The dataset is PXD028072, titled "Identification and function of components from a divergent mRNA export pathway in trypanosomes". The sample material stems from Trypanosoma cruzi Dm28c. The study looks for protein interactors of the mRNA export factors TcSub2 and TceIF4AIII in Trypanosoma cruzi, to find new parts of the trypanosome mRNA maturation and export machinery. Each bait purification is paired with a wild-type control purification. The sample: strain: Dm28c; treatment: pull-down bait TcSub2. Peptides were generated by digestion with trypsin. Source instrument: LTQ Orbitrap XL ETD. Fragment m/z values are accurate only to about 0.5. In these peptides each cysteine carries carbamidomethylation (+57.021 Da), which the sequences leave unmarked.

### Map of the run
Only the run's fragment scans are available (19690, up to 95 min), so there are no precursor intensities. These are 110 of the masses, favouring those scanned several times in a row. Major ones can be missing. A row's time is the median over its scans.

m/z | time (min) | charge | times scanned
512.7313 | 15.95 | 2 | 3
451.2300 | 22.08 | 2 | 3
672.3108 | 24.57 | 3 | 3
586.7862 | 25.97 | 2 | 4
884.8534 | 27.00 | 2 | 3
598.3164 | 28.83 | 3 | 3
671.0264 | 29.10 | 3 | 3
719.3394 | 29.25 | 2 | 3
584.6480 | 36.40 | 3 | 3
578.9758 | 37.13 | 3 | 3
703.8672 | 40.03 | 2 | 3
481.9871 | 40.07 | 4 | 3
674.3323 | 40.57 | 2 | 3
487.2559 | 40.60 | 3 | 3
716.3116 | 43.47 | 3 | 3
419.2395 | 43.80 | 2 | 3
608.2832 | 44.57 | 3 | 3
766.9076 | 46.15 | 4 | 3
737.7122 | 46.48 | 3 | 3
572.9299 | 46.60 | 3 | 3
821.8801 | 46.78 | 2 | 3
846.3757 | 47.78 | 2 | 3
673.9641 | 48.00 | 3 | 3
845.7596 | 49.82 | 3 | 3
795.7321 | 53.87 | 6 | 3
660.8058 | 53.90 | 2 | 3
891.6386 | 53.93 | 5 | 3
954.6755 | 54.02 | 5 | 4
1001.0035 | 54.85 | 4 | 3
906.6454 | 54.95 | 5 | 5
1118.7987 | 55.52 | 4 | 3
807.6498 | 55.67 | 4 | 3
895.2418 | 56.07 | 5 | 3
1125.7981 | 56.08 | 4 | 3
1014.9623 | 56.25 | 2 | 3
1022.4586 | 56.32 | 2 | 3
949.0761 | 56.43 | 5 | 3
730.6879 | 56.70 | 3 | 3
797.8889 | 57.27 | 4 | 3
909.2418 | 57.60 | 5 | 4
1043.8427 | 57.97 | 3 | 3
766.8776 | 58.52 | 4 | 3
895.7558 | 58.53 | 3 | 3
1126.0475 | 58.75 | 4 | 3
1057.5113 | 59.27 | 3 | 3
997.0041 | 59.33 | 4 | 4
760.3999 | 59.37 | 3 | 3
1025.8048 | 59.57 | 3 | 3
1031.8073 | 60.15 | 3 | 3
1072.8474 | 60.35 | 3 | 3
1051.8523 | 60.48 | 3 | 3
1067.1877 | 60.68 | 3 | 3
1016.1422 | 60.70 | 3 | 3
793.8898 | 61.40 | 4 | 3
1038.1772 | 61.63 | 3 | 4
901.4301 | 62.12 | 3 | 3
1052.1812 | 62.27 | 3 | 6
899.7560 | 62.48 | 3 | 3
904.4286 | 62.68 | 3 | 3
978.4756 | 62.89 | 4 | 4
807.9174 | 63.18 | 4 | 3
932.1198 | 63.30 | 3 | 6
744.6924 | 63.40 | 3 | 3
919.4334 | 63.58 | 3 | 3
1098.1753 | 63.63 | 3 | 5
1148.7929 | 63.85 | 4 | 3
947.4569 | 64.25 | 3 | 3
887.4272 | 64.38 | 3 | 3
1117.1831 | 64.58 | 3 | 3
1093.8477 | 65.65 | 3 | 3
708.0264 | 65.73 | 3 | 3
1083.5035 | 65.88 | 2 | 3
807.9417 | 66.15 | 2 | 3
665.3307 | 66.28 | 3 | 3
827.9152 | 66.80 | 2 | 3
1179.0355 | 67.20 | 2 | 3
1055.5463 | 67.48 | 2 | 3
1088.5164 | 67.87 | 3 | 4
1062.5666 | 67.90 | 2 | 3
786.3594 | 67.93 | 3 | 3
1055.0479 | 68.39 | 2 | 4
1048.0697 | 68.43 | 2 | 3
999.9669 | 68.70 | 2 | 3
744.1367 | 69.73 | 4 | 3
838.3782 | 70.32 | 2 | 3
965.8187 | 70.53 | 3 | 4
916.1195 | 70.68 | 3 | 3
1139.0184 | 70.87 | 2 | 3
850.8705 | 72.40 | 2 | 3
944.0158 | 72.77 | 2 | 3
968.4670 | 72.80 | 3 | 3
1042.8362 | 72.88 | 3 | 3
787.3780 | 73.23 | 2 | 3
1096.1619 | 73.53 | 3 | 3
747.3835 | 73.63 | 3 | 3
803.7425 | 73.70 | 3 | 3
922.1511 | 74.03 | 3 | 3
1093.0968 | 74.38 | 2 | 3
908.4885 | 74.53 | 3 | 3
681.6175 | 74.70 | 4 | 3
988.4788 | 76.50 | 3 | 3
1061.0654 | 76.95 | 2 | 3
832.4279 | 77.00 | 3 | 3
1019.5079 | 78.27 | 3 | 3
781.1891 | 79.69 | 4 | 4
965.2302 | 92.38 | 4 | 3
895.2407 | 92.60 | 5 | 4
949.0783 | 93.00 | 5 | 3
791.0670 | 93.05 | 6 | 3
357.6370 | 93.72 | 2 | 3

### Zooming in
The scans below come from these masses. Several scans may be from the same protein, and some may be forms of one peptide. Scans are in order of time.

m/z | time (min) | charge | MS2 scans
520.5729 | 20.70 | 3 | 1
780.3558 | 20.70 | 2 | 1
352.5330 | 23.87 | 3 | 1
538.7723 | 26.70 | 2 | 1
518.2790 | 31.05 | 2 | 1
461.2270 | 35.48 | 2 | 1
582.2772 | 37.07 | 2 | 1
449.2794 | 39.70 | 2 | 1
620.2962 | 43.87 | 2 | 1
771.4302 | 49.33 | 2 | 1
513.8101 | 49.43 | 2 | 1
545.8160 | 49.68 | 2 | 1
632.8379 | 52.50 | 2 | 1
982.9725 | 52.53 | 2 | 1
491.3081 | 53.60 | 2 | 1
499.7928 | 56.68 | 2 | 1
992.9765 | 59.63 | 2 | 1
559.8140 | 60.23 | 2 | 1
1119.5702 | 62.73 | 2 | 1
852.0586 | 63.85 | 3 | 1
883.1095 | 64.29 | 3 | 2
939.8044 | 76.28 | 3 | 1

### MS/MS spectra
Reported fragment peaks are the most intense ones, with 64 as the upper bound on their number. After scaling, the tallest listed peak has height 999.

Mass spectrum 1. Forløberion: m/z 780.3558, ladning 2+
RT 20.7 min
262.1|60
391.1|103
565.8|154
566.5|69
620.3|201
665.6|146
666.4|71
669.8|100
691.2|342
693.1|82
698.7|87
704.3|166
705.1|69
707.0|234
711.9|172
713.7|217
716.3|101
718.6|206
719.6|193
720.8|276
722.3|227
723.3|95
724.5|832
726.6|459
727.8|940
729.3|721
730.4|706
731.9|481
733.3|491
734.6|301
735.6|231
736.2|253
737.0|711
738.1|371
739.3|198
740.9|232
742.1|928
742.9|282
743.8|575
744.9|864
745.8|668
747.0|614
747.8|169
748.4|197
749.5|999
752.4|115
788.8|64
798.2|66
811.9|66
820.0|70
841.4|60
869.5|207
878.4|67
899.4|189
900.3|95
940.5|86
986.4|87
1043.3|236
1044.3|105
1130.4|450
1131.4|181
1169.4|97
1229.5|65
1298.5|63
Best hit: GATTVSGSHAAGGDESR - confident, 99%
Ions assigned:
262.1 → y2+
391.1 → y3+
565.8 → y12++
620.3 → y6+
691.2 → y7+
716.3 → y15++
798.2 → b9+
841.4 → a10+
869.5 → b10+
899.4 → y9+
900.3 → y9+ 13C
940.5 → b11+
986.4 → y10+
1043.3 → y11+
1044.3 → y11+ 13C
1130.4 → y12+
1131.4 → y12+ 13C
1169.4 → b14+
1229.5 → y13+
1298.5 → b15+

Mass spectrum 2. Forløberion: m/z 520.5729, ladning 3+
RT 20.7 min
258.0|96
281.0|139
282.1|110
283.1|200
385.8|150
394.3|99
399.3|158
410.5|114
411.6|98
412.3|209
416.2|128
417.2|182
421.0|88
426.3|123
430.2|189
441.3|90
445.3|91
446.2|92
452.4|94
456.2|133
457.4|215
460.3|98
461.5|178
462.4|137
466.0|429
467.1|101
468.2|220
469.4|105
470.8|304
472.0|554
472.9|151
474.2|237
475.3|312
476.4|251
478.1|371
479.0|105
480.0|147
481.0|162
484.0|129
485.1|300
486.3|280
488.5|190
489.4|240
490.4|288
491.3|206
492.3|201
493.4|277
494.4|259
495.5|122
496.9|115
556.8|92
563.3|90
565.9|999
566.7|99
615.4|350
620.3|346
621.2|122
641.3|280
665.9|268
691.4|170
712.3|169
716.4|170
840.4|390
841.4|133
The same neutral mass as scan 1, in a different charge state and at about the same time. Shared peaks include that scan's y6+, y7+, y12++ and y15++.
Best hit: GATTVSGSHAAGGDESR - confident, 99%
Ions assigned:
412.3 → b5-H2O+
430.2 → b5+
470.8 → b11++
478.1 → y15+++
563.3 → y5+
565.9 → y12++
615.4 → y13++
620.3 → y6+
621.2 → y6+ 13C
665.9 → y14++
691.4 → y7+
716.4 → y15++

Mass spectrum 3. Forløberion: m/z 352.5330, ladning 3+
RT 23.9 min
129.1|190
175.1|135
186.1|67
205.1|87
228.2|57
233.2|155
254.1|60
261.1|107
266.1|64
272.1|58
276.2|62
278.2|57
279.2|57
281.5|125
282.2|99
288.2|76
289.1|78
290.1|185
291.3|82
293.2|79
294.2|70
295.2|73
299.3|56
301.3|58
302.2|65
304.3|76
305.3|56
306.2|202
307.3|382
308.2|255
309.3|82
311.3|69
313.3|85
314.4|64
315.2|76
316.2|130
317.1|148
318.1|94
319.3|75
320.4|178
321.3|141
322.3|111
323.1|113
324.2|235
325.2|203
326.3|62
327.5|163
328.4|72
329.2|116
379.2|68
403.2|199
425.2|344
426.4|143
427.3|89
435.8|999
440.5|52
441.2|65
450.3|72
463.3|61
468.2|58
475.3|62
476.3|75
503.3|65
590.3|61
Best hit: unassigned

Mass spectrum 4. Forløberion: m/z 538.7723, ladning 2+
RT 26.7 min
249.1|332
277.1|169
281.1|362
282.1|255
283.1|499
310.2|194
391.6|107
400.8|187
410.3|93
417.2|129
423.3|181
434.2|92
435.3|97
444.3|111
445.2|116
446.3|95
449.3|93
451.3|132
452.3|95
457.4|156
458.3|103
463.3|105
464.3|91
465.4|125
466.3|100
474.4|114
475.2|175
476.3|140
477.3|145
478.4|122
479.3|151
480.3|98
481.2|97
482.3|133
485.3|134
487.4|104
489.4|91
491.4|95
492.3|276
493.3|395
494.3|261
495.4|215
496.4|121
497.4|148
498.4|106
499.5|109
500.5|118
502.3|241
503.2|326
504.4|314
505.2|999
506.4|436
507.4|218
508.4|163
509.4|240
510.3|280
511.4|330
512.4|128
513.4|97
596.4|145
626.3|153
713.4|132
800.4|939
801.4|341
Best hit: YLSSGDIHGK - likely, 75%
Ions assigned:
249.1 → a2+
277.1 → b2+
423.3 → a4+
451.3 → b4+
626.3 → y6+
713.4 → y7+
800.4 → y8+
801.4 → y8+ 13C

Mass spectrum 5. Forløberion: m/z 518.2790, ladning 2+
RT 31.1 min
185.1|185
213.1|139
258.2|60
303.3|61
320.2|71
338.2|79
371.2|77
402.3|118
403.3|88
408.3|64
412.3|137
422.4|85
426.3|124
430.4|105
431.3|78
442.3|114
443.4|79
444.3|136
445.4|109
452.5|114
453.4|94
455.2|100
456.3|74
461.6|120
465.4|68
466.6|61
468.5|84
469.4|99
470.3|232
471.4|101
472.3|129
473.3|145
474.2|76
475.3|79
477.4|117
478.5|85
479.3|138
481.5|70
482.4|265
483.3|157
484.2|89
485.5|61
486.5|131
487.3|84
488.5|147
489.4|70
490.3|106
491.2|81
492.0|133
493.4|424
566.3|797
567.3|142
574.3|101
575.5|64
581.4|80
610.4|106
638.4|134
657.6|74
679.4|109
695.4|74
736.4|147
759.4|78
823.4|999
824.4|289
Best hit: LVSGIGSGAM(+15.99)K - probable, 95%
Ions assigned:
185.1 → a2+
213.1 → b2+
412.3 → y9++
470.3 → b5+
471.4 → b5+ 13C
566.3 → y6+
567.3 → y6+ 13C
679.4 → y7+
736.4 → y8+
823.4 → y9+
824.4 → y9+ 13C

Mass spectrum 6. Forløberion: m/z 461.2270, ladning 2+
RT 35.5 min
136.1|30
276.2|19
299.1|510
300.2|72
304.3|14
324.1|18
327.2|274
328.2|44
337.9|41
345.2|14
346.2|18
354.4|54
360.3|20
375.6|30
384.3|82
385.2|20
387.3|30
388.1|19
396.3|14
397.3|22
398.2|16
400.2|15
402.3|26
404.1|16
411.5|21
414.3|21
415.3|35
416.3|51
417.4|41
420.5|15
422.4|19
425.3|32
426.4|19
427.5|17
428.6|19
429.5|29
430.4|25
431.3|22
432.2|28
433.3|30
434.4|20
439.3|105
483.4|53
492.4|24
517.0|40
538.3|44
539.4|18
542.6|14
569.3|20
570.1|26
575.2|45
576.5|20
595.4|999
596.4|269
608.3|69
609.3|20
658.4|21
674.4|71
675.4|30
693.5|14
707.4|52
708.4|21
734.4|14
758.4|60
Best hit: YYGVYTR - confident, 99%
Ions assigned:
299.1 → a2+
327.2 → b2+
384.3 → b3+
385.2 → b3+ 13C
439.3 → y3+
483.4 → b4+
538.3 → y4+
539.4 → y4+ 13C
595.4 → y5+
596.4 → y5+ 13C
758.4 → y6+

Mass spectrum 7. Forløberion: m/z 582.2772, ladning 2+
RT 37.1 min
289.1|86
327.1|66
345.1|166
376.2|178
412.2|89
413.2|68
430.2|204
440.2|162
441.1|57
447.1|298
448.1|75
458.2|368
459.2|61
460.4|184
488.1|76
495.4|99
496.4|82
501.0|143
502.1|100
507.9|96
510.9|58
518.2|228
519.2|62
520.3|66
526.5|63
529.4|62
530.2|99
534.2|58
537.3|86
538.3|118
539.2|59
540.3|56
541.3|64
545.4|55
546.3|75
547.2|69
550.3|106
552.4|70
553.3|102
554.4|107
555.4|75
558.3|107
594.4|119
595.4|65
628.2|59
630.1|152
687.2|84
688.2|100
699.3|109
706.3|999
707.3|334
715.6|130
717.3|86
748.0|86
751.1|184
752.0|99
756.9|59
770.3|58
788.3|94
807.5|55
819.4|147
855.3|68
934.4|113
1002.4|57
Best hit: TGADIMGAASGGR - confident, 99%
Ions assigned:
289.1 → y3+
327.1 → b4-H2O+
345.1 → b4+
376.2 → y4+
430.2 → a5+ or y5-NH3+
440.2 → b5-H2O+
441.1 → b5-H2O+ 13C
447.1 → y5+
448.1 → y5+ 13C
458.2 → b5+
459.2 → b5+ 13C
518.2 → y6+
519.2 → y6+ 13C
628.2 → b7-H2O+
699.3 → b8-H2O+
706.3 → y8+
707.3 → y8+ 13C
717.3 → b8+
770.3 → b9-H2O+
788.3 → b9+
819.4 → y9+
934.4 → y10+

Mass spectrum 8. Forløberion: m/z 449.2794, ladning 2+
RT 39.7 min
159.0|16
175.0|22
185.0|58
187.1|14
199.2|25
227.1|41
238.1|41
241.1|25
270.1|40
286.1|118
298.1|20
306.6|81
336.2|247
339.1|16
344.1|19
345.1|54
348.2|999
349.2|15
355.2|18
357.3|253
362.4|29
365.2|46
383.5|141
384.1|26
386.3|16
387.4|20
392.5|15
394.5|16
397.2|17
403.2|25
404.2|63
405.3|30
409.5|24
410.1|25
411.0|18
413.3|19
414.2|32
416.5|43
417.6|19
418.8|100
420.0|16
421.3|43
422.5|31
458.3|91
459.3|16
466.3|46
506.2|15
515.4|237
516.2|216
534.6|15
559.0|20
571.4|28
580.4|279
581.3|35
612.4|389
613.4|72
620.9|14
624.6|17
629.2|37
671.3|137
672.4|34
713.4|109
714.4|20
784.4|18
Best hit: IATPGIAVR - confident, 99%
Ions assigned:
175.0 → y1+
185.0 → b2+
286.1 → b3+
306.6 → y6++
345.1 → y3+
348.2 → y7-H2O++
357.3 → y7++
365.2 → b4-H2O+
458.3 → y4+
459.3 → y4+ 13C
515.4 → y5+
612.4 → y6+
613.4 → y6+ 13C
713.4 → y7+
714.4 → y7+ 13C

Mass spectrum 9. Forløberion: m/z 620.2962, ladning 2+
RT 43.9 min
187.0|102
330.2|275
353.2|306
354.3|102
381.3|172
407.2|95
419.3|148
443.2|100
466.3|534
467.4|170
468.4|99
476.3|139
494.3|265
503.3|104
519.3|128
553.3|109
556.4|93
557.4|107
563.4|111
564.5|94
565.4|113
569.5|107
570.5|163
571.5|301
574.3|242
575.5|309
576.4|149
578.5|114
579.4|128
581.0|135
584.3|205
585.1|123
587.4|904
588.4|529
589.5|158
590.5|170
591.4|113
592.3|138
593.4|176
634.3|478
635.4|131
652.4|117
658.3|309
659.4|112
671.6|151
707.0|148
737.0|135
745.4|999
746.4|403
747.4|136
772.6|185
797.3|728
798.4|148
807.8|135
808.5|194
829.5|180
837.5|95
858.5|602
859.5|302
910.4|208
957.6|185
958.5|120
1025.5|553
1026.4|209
Best hit: TLDLYDTQDR - probable, 95%
Ions assigned:
330.2 → b3+
443.2 → b4+
519.3 → y4+
634.3 → y5+
635.4 → y5+ 13C
797.3 → y6+
798.4 → y6+ 13C
910.4 → y7+
1025.5 → y8+
1026.4 → y8+ 13C

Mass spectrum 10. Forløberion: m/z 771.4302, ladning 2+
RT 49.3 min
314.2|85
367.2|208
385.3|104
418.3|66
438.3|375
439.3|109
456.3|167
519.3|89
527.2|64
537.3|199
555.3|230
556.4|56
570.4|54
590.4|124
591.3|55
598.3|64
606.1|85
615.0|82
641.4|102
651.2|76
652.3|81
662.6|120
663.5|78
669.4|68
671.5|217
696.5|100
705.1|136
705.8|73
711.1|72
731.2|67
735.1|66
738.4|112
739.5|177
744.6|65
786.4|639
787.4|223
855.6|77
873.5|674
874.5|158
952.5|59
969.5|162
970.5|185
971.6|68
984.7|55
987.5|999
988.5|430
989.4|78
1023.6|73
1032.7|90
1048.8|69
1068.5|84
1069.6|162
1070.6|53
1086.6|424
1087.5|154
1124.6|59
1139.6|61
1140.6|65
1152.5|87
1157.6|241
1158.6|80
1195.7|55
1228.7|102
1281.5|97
Best hit: SILAAVNSPVATAEAK - confident, 99%
Ions assigned:
314.2 → b3+
367.2 → b4-H2O+
385.3 → b4+
418.3 → y4+
438.3 → b5-H2O+
439.3 → b5-H2O+ 13C
456.3 → b5+
519.3 → y5+
537.3 → b6-H2O+
555.3 → b6+
556.4 → b6+ 13C
570.4 → y12-H2O++
590.4 → y6+
591.3 → y6+ 13C
615.0 → y13++
641.4 → a7+
652.3 → b7-NH3+
669.4 → b7+
671.5 → y14++
738.4 → b8-H2O+
739.5 → b8-NH3+
786.4 → y8+
787.4 → y8+ 13C
855.6 → y9-H2O+
873.5 → y9+
874.5 → y9+ 13C
952.5 → b10+
969.5 → y10-H2O+
970.5 → y10-NH3+
971.6 → y10-NH3+ 13C
987.5 → y10+
988.5 → y10+ 13C
1023.6 → b11+
1069.6 → y11-NH3+
1070.6 → y11-NH3+ 13C
1086.6 → y11+
1087.5 → y11+ 13C
1124.6 → b12+
1139.6 → y12-H2O+
1140.6 → y12-NH3+
1157.6 → y12+
1158.6 → y12+ 13C
1195.7 → b13+
1228.7 → y13+

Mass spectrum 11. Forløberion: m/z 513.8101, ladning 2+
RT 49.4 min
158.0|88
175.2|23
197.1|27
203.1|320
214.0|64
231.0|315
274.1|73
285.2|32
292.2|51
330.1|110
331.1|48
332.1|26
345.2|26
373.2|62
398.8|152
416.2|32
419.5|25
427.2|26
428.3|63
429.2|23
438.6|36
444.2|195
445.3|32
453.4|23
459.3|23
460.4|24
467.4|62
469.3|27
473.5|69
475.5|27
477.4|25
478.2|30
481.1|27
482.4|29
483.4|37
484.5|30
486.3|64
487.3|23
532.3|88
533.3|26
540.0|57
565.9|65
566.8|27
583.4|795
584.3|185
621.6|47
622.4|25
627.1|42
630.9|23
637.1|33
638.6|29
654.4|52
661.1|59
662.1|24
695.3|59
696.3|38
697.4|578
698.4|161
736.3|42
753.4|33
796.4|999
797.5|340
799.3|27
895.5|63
Best hit: MVVNPLVVR - confident, 99%
Ions assigned:
158.0 → y1-NH3+
175.2 → y1+
203.1 → a2+
231.0 → b2+
274.1 → y2+
330.1 → b3+
373.2 → y3+
398.8 → y7++
427.2 → b4-NH3+
444.2 → b4+
445.3 → b4+ 13C
469.3 → y4-NH3+
486.3 → y4+
487.3 → y4+ 13C
583.4 → y5+
584.3 → y5+ 13C
654.4 → b6+
697.4 → y6+
698.4 → y6+ 13C
736.3 → b7-NH3+
753.4 → b7+
796.4 → y7+
797.5 → y7+ 13C
895.5 → y8+

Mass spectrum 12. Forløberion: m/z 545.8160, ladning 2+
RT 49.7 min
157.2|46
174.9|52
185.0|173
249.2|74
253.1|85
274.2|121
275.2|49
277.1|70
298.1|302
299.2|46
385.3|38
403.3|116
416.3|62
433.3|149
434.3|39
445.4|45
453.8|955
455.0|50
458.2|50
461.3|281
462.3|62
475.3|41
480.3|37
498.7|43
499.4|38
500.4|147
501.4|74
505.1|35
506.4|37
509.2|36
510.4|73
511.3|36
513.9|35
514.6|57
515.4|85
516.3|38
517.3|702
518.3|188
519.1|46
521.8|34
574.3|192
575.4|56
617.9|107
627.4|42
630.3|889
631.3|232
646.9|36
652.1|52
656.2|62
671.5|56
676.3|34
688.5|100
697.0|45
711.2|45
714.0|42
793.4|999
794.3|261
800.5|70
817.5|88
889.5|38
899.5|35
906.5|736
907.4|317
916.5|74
Best hit: AILYLNEVR - confident, 99%
Ions assigned:
185.0 → b2+
274.2 → y2+
298.1 → b3+
385.3 → y3-H2O+
403.3 → y3+
433.3 → a4+
453.8 → y7++
461.3 → b4+
462.3 → b4+ 13C
517.3 → y4+
518.3 → y4+ 13C
574.3 → b5+
575.4 → b5+ 13C
630.3 → y5+
631.3 → y5+ 13C
688.5 → b6+
793.4 → y6+
794.3 → y6+ 13C
800.5 → b7-NH3+
817.5 → b7+
889.5 → y7-NH3+
899.5 → b8-NH3+
906.5 → y7+
907.4 → y7+ 13C
916.5 → b8+

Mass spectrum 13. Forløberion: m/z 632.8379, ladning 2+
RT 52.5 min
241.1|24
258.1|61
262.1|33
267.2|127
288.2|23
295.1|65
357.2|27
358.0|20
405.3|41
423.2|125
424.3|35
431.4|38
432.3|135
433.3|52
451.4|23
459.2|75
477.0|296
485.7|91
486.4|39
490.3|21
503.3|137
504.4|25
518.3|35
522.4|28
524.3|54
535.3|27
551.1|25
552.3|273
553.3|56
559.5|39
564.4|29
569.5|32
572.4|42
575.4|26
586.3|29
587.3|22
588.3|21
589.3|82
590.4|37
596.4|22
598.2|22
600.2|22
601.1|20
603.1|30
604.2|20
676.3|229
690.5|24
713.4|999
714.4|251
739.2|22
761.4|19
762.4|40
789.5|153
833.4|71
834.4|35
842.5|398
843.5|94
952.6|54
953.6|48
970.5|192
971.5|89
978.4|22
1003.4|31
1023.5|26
Best hit: FFQEPIAGLSR - confident, 99%
Ions assigned:
262.1 → y2+
267.2 → a2+
295.1 → b2+
405.3 → b3-H2O+
423.2 → b3+
424.3 → b3+ 13C
432.3 → y4+
433.3 → y4+ 13C
477.0 → y9-H2O++
485.7 → y9++
503.3 → y5+
504.4 → y5+ 13C
524.3 → a4+
535.3 → b4-NH3+
552.3 → b4+
553.3 → b4+ 13C
713.4 → y7+
714.4 → y7+ 13C
762.4 → b6+
833.4 → b7+
834.4 → b7+ 13C
842.5 → y8+
843.5 → y8+ 13C
952.6 → y9-H2O+
970.5 → y9+
971.5 → y9+ 13C

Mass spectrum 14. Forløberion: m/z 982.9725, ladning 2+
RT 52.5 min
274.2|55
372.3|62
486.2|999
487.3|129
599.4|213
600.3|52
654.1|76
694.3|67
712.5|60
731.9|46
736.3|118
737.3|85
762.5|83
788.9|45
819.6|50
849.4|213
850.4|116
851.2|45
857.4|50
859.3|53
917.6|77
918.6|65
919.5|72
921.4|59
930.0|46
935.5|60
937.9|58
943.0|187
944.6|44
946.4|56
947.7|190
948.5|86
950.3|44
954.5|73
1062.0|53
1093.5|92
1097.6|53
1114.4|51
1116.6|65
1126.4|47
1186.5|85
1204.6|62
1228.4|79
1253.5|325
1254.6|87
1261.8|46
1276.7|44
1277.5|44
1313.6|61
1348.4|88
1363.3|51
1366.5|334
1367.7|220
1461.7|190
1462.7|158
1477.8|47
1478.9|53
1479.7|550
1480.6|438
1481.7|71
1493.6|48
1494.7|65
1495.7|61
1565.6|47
Best hit: VTGAAAQLCDESYIPDVR - confident, 99%
Ions assigned:
274.2 → y2+
486.2 → y4+
487.3 → y4+ 13C
599.4 → y5+ or b7+
694.3 → b8-H2O+
712.5 → b8+
762.5 → y6+
849.4 → y7+
850.4 → y7+ 13C
1093.5 → y9+
1116.6 → b11+
1186.5 → b12-NH3+
1253.5 → y10+
1254.6 → y10+ 13C
1366.5 → y11+ or b13+
1461.7 → b14-H2O+
1479.7 → b14+
1480.6 → b14+ 13C
1494.7 → y12+
1495.7 → y12+ 13C
1565.6 → y13+

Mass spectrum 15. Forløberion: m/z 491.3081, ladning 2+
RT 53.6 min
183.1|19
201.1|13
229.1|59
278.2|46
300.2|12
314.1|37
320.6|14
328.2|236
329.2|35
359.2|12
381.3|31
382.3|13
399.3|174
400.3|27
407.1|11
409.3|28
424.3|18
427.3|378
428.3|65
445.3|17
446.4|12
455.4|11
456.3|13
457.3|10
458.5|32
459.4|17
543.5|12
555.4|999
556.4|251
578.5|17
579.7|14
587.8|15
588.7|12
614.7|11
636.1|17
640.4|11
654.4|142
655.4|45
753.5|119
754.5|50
Best hit: LDVVPVALR - confident, 99%
Ions assigned:
229.1 → b2+
278.2 → y5++
328.2 → b3+
399.3 → a4+
409.3 → b4-H2O+
427.3 → b4+
428.3 → b4+ 13C
458.5 → y4+
555.4 → y5+
556.4 → y5+ 13C
654.4 → y6+
655.4 → y6+ 13C
753.5 → y7+
754.5 → y7+ 13C

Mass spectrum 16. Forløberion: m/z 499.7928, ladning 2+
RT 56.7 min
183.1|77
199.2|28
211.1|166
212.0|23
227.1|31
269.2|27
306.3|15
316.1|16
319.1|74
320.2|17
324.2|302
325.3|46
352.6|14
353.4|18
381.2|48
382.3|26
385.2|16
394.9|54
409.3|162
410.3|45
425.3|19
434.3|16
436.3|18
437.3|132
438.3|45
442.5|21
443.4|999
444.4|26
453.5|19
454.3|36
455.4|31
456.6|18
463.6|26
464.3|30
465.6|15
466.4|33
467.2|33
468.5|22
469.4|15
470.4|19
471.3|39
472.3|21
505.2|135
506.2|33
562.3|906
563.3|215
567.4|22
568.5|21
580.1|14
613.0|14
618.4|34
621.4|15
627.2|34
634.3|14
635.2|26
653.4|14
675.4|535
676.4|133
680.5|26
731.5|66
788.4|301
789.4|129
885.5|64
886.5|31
Best hit: LPLIGWGSR - confident, 99%
Ions assigned:
183.1 → a2+
211.1 → b2+
319.1 → y3+
324.2 → b3+
394.9 → y7++
409.3 → a4+
437.3 → b4+
438.3 → b4+ 13C
443.4 → y8++
466.4 → a5+
505.2 → y4+
506.2 → y4+ 13C
562.3 → y5+
563.3 → y5+ 13C
675.4 → y6+
676.4 → y6+ 13C
680.5 → b6+
788.4 → y7+
789.4 → y7+ 13C
885.5 → y8+
886.5 → y8+ 13C

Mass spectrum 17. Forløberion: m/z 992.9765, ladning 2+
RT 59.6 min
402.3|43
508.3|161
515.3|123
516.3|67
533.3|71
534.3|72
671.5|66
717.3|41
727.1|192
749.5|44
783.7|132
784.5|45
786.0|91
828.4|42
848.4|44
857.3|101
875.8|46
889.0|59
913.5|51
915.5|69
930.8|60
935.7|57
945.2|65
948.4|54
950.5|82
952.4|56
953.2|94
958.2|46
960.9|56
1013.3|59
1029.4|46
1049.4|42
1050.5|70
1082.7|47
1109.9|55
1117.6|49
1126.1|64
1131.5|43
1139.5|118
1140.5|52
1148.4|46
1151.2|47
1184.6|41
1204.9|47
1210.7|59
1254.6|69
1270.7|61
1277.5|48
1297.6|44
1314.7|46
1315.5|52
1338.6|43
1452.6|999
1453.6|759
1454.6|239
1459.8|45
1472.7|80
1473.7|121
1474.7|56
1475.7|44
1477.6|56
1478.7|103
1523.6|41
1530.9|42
Best hit: GNTFIPTDGPQWYPYTK - confident, 99%
Ions assigned:
402.3 → b4-H2O+
508.3 → y4+
515.3 → b5-H2O+
533.3 → b5+
671.5 → y5+
727.1 → y12++
783.7 → y13++
828.4 → b8-H2O+
857.3 → y6+
1139.5 → y9+
1140.5 → y9+ 13C
1254.6 → y10+
1297.6 → b12-NH3+
1314.7 → b12+
1338.6 → y11-NH3+
1452.6 → y12+
1453.6 → y12+ 13C
1459.8 → b13-H2O+
1477.6 → b13+

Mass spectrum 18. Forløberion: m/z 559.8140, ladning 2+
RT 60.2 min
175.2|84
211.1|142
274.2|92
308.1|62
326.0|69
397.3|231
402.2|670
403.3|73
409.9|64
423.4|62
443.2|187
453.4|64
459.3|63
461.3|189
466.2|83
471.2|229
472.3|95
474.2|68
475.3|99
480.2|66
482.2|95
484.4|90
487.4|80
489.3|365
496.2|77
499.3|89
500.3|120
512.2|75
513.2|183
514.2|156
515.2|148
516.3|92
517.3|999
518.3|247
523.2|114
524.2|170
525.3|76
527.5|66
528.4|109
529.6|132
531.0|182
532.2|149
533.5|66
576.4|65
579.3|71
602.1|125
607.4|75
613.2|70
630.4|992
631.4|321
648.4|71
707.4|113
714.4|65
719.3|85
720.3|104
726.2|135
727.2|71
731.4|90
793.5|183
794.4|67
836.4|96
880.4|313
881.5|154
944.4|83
Compared with scan 12, the neutral mass is about 28.00 Da heavier. The peaks in common include scan 12's y2+, y3+, y4+, y5+ and y6+. Shifted by that mass: scan 12's b4+ to 489.3, b8+ to 944.4.
Best hit: (+27.99)-AILYLNEVR - probable, 85%
Ions assigned:
175.2 → y1+
274.2 → y2+
308.1 → b3-H2O+
397.3 → y6++
403.3 → y3+
461.3 → a4+
471.2 → b4-H2O+
472.3 → b4-H2O+ 13C
489.3 → b4+
500.3 → y4-NH3+
517.3 → y4+
518.3 → y4+ 13C
630.4 → y5+
631.4 → y5+ 13C
793.5 → y6+
794.4 → y6+ 13C
944.4 → b8+

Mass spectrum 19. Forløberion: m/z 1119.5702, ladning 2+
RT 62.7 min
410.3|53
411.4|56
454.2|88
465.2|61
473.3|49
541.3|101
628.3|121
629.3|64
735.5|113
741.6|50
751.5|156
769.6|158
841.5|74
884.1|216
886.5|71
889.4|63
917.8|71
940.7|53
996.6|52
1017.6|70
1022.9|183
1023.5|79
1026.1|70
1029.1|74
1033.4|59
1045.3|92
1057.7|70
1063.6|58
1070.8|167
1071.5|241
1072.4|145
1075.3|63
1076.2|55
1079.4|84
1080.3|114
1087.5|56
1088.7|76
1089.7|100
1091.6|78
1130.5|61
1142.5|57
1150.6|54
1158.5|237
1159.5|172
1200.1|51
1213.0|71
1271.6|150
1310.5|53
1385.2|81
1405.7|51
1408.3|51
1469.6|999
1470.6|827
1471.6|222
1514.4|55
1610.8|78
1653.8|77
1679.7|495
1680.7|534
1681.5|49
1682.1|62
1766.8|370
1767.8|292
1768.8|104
Best hit: SGTLLSPIPTLSGEGSLYACSK - confident, 99%
Ions assigned:
454.2 → b5-H2O+
465.2 → y4+
541.3 → b6-H2O+
628.3 → y5+
629.3 → y5+ 13C
735.5 → y14++
751.5 → b8-H2O+
769.6 → b8+
884.1 → y17++
940.7 → y18++
1071.5 → y10+
1072.4 → y10+ 13C
1158.5 → y11+
1159.5 → y11+ 13C
1271.6 → y12+
1469.6 → y14+
1470.6 → y14+ 13C
1610.8 → b17+
1679.7 → y16+
1680.7 → y16+ 13C
1766.8 → y17+
1767.8 → y17+ 13C

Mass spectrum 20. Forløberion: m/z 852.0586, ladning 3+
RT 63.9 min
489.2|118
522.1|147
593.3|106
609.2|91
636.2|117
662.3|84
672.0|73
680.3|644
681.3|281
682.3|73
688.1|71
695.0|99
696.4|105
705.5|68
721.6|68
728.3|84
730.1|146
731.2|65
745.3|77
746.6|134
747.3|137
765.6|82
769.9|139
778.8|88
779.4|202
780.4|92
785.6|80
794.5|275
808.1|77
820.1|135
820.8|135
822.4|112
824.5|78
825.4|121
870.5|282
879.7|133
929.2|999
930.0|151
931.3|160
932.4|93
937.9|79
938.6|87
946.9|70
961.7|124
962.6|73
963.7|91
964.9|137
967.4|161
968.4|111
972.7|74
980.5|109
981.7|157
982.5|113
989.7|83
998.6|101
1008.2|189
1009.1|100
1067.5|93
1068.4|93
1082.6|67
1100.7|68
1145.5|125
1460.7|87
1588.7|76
Best hit: (-17.03)-QTSPTEEELFDKAQSTVSAMDTR - confident, 99%
Ions assigned:
522.1 → y4+
593.3 → y5+
609.2 → b6-H2O+
662.3 → y6-H2O+
680.3 → y6+
681.3 → y6+ 13C
695.0 → b12++
696.4 → y13-H2O++
705.5 → y13++
728.3 → a7+
769.9 → y14-H2O++
778.8 → y14++
779.4 → y7+
780.4 → y7+ 13C
794.5 → b14++
929.2 → b17-H2O++
937.9 → b17++
964.9 → y17++
967.4 → y9+
968.4 → y9+ 13C
981.7 → b18++
1082.6 → b20++
1145.5 → b10+

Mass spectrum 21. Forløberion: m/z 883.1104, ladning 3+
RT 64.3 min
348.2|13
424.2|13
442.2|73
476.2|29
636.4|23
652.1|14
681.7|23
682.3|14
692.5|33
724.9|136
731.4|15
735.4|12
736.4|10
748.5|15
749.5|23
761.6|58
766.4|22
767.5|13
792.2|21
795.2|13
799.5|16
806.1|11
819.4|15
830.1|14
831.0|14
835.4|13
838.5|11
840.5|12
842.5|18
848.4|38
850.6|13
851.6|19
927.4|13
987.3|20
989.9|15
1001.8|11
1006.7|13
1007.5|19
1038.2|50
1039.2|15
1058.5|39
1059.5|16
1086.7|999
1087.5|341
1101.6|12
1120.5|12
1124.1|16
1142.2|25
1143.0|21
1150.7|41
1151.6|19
Best hit: SFLQPPPALLSGLDSSELECHPPR - probable, 90%
Ions assigned:
476.2 → b4+
692.5 → y19+++
724.9 → y20+++
792.2 → y14++
1038.2 → y19++
1086.7 → y20++
1150.7 → y21++

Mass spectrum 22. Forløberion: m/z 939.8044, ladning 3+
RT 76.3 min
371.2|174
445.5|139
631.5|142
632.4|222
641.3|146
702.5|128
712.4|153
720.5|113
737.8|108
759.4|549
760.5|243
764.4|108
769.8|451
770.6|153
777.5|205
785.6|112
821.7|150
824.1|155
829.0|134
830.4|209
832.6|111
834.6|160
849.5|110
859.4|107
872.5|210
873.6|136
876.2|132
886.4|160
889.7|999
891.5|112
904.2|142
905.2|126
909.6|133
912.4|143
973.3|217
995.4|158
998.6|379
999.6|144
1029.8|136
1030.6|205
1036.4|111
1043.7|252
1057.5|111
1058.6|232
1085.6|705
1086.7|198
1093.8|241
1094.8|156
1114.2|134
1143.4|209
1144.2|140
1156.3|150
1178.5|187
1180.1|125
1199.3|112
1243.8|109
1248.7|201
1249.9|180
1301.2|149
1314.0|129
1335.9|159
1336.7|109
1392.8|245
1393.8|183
Best hit: AFAMGFASGSSALVTEVM(+15.99)GGGLGAVSNLAK as its M+1 isotope - likely, 65% / AFAM(+15.99)GFASGSSALVTEVMGGGLGAVSNLAK as its M+1 isotope - unlikely, 25%
Ions assigned for the first candidate:
631.5 → y6+
702.5 → y7+
759.4 → y8+
764.4 → b16++
872.5 → y9+
873.6 → y9+ 13C
973.3 → b21++
1029.8 → b22++
1043.7 → y12+
1085.6 → b12+
1086.7 → b12+ 13C
1093.8 → b24++
1143.4 → b25++
1243.8 → b27++
1335.9 → b29++

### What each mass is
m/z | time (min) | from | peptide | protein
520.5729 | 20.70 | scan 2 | GATTVSGSHAAGGDESR | N-terminal region of Chorein, a TM vesicle-mediated sorter family protein (A0A2V2XI44)
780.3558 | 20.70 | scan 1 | GATTVSGSHAAGGDESR | N-terminal region of Chorein, a TM vesicle-mediated sorter family protein (A0A2V2XI44)
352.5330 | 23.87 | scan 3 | unlabelled | -
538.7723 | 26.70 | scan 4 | YLSSGDIHGK (uncertain) | Uncharacterized protein (V5BRZ9), if the peptide is right
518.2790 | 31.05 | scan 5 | LVSGIGSGAM(+15.99)K | N-terminal region of Chorein, a TM vesicle-mediated sorter family protein (A0A2V2XI44)
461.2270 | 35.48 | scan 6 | YYGVYTR | N-terminal region of Chorein, a TM vesicle-mediated sorter family protein (A0A2V2XI44)
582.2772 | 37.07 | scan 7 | TGADIMGAASGGR | N-terminal region of Chorein, a TM vesicle-mediated sorter family protein (A0A2V2XI44)
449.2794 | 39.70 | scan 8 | IATPGIAVR | N-terminal region of Chorein, a TM vesicle-mediated sorter family protein (A0A2V2XI44)
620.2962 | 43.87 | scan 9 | TLDLYDTQDR | N-terminal region of Chorein, a TM vesicle-mediated sorter family protein (A0A2V2XI44)
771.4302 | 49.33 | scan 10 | SILAAVNSPVATAEAK | N-terminal region of Chorein, a TM vesicle-mediated sorter family protein (A0A2V2XI44)
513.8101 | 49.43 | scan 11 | MVVNPLVVR | N-terminal region of Chorein, a TM vesicle-mediated sorter family protein (A0A2V2XI44)
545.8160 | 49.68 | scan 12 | AILYLNEVR | N-terminal region of Chorein, a TM vesicle-mediated sorter family protein (A0A2V2XI44)
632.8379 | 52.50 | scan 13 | FFQEPIAGLSR | N-terminal region of Chorein, a TM vesicle-mediated sorter family protein (A0A2V2XI44)
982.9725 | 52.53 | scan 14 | VTGAAAQLCDESYIPDVR | N-terminal region of Chorein, a TM vesicle-mediated sorter family protein (A0A2V2XI44)
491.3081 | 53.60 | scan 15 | LDVVPVALR | N-terminal region of Chorein, a TM vesicle-mediated sorter family protein (A0A2V2XI44)
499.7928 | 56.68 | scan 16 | LPLIGWGSR | N-terminal region of Chorein, a TM vesicle-mediated sorter family protein (A0A2V2XI44)
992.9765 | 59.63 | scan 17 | GNTFIPTDGPQWYPYTK | N-terminal region of Chorein, a TM vesicle-mediated sorter family protein (A0A2V2XI44)
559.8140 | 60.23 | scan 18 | (+27.99)-AILYLNEVR | N-terminal region of Chorein, a TM vesicle-mediated sorter family protein (A0A2V2XI44)
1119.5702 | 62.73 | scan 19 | SGTLLSPIPTLSGEGSLYACSK | N-terminal region of Chorein, a TM vesicle-mediated sorter family protein (A0A2V2XI44)
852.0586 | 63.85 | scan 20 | (-17.03)-QTSPTEEELFDKAQSTVSAMDTR | N-terminal region of Chorein, a TM vesicle-mediated sorter family protein (A0A2V2XI44)
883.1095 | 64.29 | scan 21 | SFLQPPPALLSGLDSSELECHPPR | Uncharacterized protein (V5BRZ9)
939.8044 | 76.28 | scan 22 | AFAMGFASGSSALVTEVM(+15.99)GGGLGAVSNLAK as its M+1 isotope (site uncertain) | N-terminal region of Chorein, a TM vesicle-mediated sorter family protein (A0A2V2XI44)

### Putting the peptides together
- Scans 1, 2, 5, 6, 7, 8, 9, 10, 11, 12, 13, 14, 15, 16, 17, 18, 19, 20 and 22: 17 peptides of N-terminal region of Chorein, a TM vesicle-mediated sorter family protein (C3747_6g529, A0A2V2XI44). These scans cover residues 3906-3927, 4030-4039, 4081-4096, 4259-4276, 4300-4322, 4328-4336, 4373-4381, 4426-4447, 4451-4493, 4553-4570, 4608-4624, 4656-4662, 4694-4710 and 4798-4806 of its 4888 residues.